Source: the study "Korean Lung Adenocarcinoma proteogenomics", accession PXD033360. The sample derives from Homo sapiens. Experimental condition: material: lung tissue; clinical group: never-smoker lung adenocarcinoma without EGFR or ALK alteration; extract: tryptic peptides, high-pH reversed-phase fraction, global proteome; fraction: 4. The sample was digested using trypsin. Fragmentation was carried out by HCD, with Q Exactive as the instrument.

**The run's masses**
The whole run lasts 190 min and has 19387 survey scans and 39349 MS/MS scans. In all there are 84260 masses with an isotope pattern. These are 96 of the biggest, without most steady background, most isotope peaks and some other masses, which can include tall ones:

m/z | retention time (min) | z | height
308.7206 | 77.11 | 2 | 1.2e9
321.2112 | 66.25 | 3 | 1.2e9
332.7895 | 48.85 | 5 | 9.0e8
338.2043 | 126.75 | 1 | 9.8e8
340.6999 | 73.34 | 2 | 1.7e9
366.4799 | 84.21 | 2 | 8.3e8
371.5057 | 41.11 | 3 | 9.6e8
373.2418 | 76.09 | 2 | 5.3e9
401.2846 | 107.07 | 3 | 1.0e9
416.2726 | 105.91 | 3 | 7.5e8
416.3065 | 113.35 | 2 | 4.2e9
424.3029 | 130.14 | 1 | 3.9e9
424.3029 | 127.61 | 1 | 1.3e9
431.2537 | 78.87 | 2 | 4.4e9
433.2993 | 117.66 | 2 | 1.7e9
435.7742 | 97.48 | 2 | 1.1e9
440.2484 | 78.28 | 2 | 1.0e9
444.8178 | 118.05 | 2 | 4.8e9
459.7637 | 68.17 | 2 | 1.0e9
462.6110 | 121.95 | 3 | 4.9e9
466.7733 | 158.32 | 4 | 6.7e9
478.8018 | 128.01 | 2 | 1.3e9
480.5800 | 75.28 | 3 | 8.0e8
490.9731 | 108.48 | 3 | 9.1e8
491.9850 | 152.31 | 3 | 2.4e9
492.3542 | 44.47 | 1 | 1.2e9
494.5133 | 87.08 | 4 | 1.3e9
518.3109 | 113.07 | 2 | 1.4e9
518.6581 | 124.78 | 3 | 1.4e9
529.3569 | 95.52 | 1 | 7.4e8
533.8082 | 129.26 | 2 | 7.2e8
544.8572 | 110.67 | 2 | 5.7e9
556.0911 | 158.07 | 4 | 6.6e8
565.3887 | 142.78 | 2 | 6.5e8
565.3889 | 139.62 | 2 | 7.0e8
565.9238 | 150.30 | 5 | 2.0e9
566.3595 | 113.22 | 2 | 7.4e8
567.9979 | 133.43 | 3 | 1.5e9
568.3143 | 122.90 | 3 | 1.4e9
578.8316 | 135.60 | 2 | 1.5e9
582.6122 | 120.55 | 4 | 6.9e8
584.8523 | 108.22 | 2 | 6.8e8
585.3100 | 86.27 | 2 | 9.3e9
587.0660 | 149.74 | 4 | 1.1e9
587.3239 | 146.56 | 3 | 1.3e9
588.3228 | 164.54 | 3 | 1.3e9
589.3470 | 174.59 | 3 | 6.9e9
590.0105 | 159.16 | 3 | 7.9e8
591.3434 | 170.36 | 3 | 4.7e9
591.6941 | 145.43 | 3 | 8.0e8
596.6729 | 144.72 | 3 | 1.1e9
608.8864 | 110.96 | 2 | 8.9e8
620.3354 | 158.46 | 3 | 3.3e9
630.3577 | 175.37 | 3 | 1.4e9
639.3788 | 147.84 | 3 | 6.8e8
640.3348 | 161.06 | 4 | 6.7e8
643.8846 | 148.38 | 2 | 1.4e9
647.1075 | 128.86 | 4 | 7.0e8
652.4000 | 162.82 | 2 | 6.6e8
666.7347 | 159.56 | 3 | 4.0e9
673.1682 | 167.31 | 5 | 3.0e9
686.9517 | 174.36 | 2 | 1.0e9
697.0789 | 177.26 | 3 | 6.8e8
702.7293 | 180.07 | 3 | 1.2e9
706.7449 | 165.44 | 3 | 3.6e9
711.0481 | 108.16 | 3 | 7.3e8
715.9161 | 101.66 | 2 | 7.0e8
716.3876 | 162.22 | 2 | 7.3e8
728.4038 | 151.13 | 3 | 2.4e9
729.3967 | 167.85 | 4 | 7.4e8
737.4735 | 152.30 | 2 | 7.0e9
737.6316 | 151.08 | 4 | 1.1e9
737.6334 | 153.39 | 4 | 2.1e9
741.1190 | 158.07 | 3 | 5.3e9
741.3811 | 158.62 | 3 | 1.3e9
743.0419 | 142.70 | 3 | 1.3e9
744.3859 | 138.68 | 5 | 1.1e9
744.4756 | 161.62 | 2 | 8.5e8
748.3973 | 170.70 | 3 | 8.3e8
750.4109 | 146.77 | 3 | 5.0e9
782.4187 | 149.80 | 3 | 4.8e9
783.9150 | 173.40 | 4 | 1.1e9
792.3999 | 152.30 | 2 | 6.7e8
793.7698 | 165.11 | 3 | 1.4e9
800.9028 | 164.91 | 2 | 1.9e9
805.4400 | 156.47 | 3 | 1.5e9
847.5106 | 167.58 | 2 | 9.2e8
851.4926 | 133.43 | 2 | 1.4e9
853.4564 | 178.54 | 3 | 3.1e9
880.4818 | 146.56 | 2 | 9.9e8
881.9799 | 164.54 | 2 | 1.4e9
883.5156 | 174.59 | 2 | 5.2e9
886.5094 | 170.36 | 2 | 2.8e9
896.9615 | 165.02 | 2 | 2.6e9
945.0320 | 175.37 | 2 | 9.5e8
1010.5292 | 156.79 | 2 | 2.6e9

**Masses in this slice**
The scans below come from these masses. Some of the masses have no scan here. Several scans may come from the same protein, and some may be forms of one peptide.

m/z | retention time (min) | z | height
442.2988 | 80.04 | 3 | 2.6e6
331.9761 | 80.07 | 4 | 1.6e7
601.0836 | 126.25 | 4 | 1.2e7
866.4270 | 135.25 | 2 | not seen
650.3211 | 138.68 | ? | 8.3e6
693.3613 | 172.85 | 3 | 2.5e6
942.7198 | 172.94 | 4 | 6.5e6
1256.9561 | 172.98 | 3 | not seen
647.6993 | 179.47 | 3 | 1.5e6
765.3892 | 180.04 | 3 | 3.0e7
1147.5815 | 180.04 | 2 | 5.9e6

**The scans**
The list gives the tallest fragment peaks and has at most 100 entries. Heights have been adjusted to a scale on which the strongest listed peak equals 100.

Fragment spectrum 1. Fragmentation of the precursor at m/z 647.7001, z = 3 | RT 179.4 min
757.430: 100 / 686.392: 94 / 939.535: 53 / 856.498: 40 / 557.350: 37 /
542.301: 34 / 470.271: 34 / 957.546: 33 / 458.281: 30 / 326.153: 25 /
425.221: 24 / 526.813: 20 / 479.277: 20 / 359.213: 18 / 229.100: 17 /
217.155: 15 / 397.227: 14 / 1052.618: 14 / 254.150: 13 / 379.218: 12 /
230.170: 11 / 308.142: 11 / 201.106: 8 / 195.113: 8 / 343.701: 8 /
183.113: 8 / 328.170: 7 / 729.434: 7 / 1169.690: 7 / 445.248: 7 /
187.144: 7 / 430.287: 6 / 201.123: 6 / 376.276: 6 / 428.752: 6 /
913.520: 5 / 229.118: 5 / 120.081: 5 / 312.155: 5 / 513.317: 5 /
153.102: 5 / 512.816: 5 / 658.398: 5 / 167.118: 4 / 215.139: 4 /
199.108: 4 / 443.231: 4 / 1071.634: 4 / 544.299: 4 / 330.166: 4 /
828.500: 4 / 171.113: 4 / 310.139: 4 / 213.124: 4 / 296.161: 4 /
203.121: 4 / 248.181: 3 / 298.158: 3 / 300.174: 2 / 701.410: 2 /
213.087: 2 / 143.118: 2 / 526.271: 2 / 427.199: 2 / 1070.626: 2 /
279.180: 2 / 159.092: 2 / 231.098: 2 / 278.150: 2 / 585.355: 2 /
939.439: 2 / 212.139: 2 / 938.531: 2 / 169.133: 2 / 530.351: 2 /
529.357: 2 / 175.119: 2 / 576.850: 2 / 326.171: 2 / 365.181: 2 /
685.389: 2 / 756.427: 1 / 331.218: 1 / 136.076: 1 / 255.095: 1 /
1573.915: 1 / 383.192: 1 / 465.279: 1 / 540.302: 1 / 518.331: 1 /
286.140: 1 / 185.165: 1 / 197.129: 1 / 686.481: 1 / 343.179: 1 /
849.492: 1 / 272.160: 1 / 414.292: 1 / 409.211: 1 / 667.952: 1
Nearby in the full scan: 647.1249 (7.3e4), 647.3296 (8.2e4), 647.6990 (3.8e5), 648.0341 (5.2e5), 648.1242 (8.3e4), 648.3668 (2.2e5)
First choice: no peptide assigned

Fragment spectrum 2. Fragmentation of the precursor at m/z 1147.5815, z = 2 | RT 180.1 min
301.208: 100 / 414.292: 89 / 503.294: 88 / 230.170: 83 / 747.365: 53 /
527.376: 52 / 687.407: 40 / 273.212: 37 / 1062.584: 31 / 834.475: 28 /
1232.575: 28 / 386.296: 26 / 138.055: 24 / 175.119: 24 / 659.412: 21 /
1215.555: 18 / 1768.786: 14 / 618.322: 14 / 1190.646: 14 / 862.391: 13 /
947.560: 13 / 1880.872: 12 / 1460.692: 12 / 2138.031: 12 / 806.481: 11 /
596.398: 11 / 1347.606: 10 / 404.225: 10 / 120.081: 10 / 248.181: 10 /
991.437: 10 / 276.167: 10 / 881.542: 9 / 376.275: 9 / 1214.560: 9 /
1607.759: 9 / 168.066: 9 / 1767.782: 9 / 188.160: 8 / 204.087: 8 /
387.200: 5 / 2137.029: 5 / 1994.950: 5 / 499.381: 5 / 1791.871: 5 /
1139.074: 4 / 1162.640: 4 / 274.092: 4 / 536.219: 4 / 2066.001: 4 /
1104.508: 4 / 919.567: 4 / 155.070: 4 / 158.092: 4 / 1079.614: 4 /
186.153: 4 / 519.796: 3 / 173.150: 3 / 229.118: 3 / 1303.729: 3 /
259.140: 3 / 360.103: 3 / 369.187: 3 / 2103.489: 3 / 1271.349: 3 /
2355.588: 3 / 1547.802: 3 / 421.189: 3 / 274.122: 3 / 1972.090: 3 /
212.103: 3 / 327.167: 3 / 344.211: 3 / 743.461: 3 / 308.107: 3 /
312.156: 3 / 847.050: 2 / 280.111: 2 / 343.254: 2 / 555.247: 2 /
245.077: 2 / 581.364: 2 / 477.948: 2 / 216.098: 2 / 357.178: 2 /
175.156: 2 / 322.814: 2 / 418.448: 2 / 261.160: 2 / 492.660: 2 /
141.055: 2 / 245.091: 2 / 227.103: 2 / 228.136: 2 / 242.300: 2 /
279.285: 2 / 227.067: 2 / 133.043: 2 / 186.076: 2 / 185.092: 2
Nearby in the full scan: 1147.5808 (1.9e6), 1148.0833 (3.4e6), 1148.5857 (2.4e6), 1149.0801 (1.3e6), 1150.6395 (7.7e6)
First choice: (tmt)-ALLC(cam)FLDQLEDEDVQTR
P(correct): 99%
Protein: Rho family-interacting cell polarization regulator 1 (RIPOR1, Q6ZS17)
Assignments:
120.081: Imm-F
133.043: Imm-C(cam)
158.092: y1-NH3
175.119: y1
227.067: int. ED-H2O
228.136: int. VQ
229.118: int. LD
230.170: whole tag
245.077: int. ED
259.140: y2-NH3
261.160: int. FL
273.212: a1
274.122: int. LC(cam)
276.167: y2
280.111: int. C(cam)F-CO
301.208: b1
308.107: int. C(cam)F
357.178: int. LDQ
360.103: int. DED
386.296: a2
387.200: y3-NH3
404.225: y3
414.292: b2
421.189: int. LC(cam)F
499.381: a3
503.294: y4
527.376: b3
536.219: int. C(cam)FLD
618.322: y5
659.412: a4
687.407: b4
747.365: y6
806.481: a5
834.475: b5
862.391: y7
919.567: a6
947.560: b6
991.437: y8
1062.584: b7
1104.508: y9
1139.074: prec-NH3++
1190.646: b8
1214.560: y10-H2O
1215.555: y10-NH3
1232.575: y10
1303.729: b9
1347.606: y11
1460.692: y12
1547.802: b11
1607.759: y13
1767.782: y14
1768.786: y14 isotope
1791.871: b13
1880.872: y15

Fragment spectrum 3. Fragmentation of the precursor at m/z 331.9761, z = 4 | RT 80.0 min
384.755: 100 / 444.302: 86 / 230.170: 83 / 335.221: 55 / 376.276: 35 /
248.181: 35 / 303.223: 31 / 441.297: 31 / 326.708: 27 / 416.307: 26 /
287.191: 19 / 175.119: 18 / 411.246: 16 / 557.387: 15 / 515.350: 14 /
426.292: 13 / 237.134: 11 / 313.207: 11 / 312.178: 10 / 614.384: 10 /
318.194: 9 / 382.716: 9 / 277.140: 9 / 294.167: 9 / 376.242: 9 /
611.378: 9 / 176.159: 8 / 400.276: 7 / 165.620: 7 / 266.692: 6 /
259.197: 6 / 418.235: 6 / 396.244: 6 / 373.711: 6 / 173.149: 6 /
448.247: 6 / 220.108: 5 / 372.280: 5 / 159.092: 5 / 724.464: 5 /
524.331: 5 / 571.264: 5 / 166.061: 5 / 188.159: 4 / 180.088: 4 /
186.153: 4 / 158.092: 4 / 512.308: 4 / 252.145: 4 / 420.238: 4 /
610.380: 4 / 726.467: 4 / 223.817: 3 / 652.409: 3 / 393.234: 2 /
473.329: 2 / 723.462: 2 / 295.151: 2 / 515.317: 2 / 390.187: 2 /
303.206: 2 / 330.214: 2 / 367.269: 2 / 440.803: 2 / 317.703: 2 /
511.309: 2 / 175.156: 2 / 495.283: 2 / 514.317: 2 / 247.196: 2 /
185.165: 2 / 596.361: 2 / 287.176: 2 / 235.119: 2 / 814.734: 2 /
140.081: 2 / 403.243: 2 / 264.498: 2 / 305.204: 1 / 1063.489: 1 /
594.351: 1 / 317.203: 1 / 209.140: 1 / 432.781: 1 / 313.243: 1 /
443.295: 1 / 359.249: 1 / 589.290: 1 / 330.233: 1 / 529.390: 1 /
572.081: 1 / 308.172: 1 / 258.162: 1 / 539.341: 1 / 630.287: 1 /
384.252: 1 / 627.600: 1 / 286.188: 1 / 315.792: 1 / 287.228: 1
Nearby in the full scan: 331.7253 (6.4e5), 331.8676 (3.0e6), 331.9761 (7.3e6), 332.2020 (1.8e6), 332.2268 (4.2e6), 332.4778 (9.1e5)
First choice: (tmt)-TLLVHRK(tmt)
P(correct): 98%
Protein: RNA-splicing ligase RtcB homolog (RTCB, Q9Y3I0)
Assignments:
209.140: int. VH-CO
223.817: y3+++
230.170: whole tag
237.134: int. VH
266.692: y2++
294.167: int. HR
303.223: a1
326.708: y3-NH3++
335.221: y3++
359.249: y1-NH3
376.242: y4-NH3++
376.276: y1
384.755: y4++
393.234: int. VHR
416.307: a2
426.292: b2-H2O
432.781: y5-NH3++
441.297: y5++
444.302: b2
515.350: y2-NH3
529.390: a3
557.387: b3
652.409: y3-NH3

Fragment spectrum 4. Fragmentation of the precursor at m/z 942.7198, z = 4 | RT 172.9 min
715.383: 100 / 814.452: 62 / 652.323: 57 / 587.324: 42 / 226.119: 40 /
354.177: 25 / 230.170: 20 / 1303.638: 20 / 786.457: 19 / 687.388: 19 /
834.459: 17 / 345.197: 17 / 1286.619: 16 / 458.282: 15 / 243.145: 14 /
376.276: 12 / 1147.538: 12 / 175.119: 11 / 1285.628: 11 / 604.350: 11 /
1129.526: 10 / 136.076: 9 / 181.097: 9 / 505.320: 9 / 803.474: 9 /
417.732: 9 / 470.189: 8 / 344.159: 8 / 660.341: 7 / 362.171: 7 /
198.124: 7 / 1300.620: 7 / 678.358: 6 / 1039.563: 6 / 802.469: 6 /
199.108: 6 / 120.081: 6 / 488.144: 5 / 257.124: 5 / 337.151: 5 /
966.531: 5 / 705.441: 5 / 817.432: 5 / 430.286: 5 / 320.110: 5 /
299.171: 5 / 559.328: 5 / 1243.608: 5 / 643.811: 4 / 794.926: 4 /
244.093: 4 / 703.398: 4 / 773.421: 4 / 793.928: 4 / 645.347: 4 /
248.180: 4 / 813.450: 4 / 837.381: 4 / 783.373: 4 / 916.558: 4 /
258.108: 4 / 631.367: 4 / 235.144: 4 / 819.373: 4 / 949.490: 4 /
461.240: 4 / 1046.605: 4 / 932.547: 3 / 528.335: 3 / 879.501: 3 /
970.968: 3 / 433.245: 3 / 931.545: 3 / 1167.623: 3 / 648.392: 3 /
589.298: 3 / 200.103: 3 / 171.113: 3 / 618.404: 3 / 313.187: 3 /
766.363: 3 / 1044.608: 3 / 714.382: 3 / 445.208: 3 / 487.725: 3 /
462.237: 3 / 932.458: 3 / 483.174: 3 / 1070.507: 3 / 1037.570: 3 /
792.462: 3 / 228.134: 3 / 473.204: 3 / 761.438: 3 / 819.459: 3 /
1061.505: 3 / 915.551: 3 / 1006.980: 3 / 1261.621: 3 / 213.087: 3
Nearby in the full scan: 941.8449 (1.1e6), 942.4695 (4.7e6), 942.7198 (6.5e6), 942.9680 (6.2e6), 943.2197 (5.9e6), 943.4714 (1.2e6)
First choice: (tmt)-DIEQVPQQPTYVQALFDFDPQEDGELGFRR selected as M+1
P(correct): 99%
Protein: Growth factor receptor-bound protein 2 (GRB2, P62993)
Assignments:
120.081: Imm-F
136.076: Imm-Y
171.113: int. LG
175.119: y1
181.097: int. PT-H2O
198.124: int. PQ-CO
199.108: int. PT
200.103: int. QA
213.087: int. DP
226.119: int. PQ
228.134: int. QV
230.170: whole tag
257.124: int. QQ
258.108: int. EQ
299.171: int. VQA
313.187: int. QAL
344.159: int. PTY-H2O
345.197: b1
354.177: int. PQQ
362.171: int. PTY
417.732: y7++
430.286: a2
458.282: b2
461.240: int. PTYV
462.237: int. YVQA
470.189: int. DPQE
559.328: a3
587.324: b3
589.298: int. PTYVQ
631.367: y5-NH3
643.811: y11-NH3++
648.392: y5
652.323: y11++
687.388: a4
715.383: b4
783.373: y13++
786.457: a5
814.452: b5
817.432: y7-NH3
834.459: y7
932.458: y8-NH3
949.490: y8
970.968: y16++
1039.563: b7
1061.505: y9-NH3
1070.507: y18++
1167.623: b8
1285.628: y11-H2O
1286.619: y11-NH3
1300.620: y22++
1303.638: y11

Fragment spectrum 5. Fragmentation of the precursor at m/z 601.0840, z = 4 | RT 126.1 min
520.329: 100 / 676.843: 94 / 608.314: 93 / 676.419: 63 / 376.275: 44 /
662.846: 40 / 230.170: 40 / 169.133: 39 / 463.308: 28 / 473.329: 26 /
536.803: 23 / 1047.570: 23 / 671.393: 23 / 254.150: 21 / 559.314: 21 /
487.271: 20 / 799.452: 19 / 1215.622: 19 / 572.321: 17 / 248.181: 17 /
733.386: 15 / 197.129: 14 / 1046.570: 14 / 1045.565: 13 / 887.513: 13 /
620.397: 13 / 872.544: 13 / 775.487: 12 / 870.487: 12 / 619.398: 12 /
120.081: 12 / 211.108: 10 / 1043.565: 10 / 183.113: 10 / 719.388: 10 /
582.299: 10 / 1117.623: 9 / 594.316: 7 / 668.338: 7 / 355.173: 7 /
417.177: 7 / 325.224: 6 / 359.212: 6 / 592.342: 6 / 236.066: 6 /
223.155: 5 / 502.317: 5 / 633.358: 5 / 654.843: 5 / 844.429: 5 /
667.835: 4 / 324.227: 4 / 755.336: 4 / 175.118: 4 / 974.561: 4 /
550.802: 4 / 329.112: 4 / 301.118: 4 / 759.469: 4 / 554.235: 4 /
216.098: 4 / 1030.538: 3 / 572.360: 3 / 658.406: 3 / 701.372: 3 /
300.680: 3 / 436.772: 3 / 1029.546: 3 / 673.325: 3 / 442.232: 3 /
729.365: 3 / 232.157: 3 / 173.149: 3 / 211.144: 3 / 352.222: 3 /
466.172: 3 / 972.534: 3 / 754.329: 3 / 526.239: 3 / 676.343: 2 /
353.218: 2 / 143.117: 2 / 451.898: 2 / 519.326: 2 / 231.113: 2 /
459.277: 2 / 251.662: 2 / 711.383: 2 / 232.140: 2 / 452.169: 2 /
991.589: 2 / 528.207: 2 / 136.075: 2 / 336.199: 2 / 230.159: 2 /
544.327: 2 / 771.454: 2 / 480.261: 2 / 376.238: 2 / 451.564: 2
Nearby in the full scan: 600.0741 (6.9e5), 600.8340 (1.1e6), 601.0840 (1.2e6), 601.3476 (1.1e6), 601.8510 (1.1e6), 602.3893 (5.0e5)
First choice: (tmt)-EQLAQAM(ox)FDHIPVGVGSK(tmt)
P(correct): 90%
Protein: RNA-splicing ligase RtcB homolog (RTCB, Q9Y3I0)
Assignments:
120.081: Imm-F
223.155: y2-H2O++
230.170: whole tag
232.157: y2++
251.662: y3-H2O++
254.150: int. PVG
353.218: int. PVGV
359.212: b1
376.275: y1
436.772: y7++
459.277: a2
463.308: y2
487.271: b2
502.317: y3-H2O
520.329: y3
572.360: a3
619.398: y4
658.406: y5-H2O
671.393: b4
676.419: y5
771.454: a5
775.487: y6
799.452: b5
870.487: b6
872.544: y7
1215.622: b9-CH4SO

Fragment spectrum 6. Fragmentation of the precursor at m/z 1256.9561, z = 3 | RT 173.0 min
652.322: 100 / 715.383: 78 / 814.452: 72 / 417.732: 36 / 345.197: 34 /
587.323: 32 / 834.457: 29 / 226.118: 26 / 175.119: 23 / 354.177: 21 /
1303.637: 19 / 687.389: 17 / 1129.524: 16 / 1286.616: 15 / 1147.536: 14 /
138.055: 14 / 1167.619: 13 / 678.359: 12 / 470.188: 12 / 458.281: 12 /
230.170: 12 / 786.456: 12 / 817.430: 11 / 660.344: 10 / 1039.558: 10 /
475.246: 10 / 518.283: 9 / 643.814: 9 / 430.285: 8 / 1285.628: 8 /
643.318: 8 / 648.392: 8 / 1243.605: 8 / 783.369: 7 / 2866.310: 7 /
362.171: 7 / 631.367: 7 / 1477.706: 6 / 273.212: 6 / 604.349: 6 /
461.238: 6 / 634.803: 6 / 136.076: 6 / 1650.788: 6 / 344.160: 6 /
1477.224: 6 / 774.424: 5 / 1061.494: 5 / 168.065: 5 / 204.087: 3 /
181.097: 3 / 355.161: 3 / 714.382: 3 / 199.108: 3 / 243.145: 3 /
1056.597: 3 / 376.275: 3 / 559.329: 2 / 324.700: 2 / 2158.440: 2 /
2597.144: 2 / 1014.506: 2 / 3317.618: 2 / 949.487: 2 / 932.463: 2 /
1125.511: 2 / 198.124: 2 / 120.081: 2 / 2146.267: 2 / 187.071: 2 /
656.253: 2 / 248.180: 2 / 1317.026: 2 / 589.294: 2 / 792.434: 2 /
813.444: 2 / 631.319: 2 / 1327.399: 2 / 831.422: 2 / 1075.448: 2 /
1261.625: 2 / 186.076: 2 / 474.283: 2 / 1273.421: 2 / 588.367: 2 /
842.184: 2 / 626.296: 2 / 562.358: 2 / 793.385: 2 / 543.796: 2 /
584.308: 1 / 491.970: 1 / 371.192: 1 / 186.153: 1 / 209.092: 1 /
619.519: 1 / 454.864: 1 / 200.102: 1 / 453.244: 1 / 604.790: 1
First choice: (tmt)-DIEQVPQQPTYVQALFDFDPQEDGELGFRR selected as M+2
P(correct): 85%
Alternative assignments: (tmt)-DIEQVPQQPTYVQ(deam)ALFDFDPQEDGELGFRR selected as M+1 (prob. 5%)
The extra dalton could be deamidation or an isotope peak.
Protein: Growth factor receptor-bound protein 2 (GRB2, P62993)
Assignments under the best match:
120.081: Imm-F
136.076: Imm-Y
175.119: y1
181.097: int. PT-H2O
187.071: int. GE
198.124: int. PQ-CO
199.108: int. PT
200.102: int. QA
226.118: int. PQ
230.170: whole tag
324.700: y5++
344.160: int. PTY-H2O
345.197: b1
354.177: int. PQQ
355.161: int. PQE
362.171: int. PTY
371.192: int. IEQ
417.732: y7++
430.285: a2
453.244: int. QVPQ
458.281: b2
461.238: int. PTYV
470.188: int. DPQE
474.283: int. LGFR
475.246: y8++
518.283: y4-NH3
559.329: a3
587.323: b3
589.294: int. PTYVQ
631.367: y5-NH3
643.318: y11-H2O++
643.814: y11-NH3++
648.392: y5
652.322: y11++
656.253: int. PQEDGE
687.389: a4
715.383: b4
783.369: y13++
786.456: a5
814.452: b5
817.430: y7-NH3
834.457: y7
932.463: y8-NH3
949.487: y8
1039.558: b7
1061.494: y9-NH3
1167.619: b8
1285.628: y11-H2O
1286.616: y11-NH3
1303.637: y11

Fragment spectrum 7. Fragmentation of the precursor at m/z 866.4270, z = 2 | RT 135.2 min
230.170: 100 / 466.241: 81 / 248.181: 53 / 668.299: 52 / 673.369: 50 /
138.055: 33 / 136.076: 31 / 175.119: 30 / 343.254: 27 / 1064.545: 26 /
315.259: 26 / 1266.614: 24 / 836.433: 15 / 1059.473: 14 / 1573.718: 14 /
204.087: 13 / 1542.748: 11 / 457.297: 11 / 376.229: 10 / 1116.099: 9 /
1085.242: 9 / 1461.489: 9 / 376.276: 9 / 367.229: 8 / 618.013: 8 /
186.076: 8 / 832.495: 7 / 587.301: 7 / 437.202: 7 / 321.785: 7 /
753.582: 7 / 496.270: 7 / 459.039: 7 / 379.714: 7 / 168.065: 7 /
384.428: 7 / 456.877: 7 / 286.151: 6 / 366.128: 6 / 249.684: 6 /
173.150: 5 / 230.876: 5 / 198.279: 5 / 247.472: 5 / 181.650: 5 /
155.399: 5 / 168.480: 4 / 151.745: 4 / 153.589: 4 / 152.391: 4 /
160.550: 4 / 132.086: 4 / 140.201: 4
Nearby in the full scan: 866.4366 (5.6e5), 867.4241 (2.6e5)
First choice: (tmt)-LNTDYLDSDYQR
P(correct): 99%
Protein: Endonuclease domain-containing 1 protein (ENDOD1, O94919)
Assignments:
136.076: Imm-Y
175.119: y1
230.170: whole tag
286.151: y2-NH3
315.259: a1
343.254: b1
366.128: int. SDY
457.297: b2
466.241: y3
668.299: y5
673.369: b4
836.433: b5
1059.473: y8
1064.545: b7
1266.614: b9

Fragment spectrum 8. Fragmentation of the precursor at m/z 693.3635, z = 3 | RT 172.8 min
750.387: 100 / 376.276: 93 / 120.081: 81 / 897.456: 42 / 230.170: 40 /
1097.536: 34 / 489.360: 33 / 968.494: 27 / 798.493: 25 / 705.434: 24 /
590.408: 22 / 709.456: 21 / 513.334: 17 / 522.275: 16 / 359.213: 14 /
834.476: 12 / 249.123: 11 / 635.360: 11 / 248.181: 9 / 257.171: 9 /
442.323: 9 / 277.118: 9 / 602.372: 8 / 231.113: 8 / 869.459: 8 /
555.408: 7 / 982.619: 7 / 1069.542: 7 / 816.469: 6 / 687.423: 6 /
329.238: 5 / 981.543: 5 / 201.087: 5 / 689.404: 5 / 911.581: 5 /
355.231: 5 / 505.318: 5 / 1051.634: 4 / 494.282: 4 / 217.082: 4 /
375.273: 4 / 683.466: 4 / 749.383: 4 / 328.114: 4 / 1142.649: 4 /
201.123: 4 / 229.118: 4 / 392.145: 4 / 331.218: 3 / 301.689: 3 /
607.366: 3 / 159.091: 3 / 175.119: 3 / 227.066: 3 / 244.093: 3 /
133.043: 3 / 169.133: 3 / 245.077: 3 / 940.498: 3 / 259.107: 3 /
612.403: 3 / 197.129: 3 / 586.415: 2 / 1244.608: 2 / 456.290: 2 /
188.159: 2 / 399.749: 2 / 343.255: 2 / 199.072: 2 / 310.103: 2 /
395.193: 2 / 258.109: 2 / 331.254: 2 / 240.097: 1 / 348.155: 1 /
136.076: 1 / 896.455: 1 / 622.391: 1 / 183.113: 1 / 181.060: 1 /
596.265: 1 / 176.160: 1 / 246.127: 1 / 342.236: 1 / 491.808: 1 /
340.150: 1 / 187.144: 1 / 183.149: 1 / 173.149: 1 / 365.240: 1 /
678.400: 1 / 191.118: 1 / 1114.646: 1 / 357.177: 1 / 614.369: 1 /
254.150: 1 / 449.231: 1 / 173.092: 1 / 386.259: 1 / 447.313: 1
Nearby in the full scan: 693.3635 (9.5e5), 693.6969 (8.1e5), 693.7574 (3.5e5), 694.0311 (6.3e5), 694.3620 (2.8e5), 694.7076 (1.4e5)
First choice: (tmt)-EYLDFAEFEDTLK(tmt)
P(correct): 99%
Protein: LisH domain-containing protein ARMC9 (ARMC9, Q7Z3E5)
Assignments:
120.081: Imm-F
136.076: Imm-Y
173.092: int. AE-CO
199.072: int. DT-H2O
201.087: int. AE
201.123: int. LD-CO
217.082: int. DT
227.066: int. ED-H2O
229.118: int. LD
230.170: whole tag
245.077: int. ED
249.123: int. EF-CO
259.107: int. EF-H2O
277.118: int. EF
331.218: a1
348.155: int. FAE
359.213: b1
376.276: y1
392.145: int. FED
489.360: y2
494.282: a2
522.275: b2
590.408: y3
607.366: a3
635.360: b3
687.423: y4-H2O
705.434: y4
750.387: b4
816.469: y5-H2O
834.476: y5
869.459: a5
897.456: b5
940.498: a6
968.494: b6
981.543: y6
1069.542: a7
1097.536: b7
1244.608: b8

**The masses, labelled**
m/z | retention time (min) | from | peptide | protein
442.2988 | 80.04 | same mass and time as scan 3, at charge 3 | (tmt)-TLLVHRK(tmt) | RTCB
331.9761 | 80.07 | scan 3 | (tmt)-TLLVHRK(tmt) | RTCB
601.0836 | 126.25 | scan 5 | (tmt)-EQLAQAM(ox)FDHIPVGVGSK(tmt) | RTCB
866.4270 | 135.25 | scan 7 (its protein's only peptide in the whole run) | (tmt)-LNTDYLDSDYQR | ENDOD1 (rests on one peptide)
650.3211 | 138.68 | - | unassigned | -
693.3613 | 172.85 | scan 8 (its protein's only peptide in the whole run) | (tmt)-EYLDFAEFEDTLK(tmt) | ARMC9 (rests on one peptide)
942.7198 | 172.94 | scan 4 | (tmt)-DIEQVPQQPTYVQALFDFDPQEDGELGFRR selected as M+1 | GRB2
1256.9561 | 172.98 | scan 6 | (tmt)-DIEQVPQQPTYVQALFDFDPQEDGELGFRR selected as M+2 | GRB2
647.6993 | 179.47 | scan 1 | unassigned | -
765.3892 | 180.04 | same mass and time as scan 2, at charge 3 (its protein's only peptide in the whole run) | (tmt)-ALLC(cam)FLDQLEDEDVQTR | RIPOR1 (rests on one peptide)
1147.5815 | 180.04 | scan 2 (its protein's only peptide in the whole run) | (tmt)-ALLC(cam)FLDQLEDEDVQTR | RIPOR1 (rests on one peptide)

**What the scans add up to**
- Scans 3 and 5: 2 peptides of RNA-splicing ligase RtcB homolog (RTCB, Q9Y3I0). These scans cover residues 141-158 and 369-375 of its 505 residues.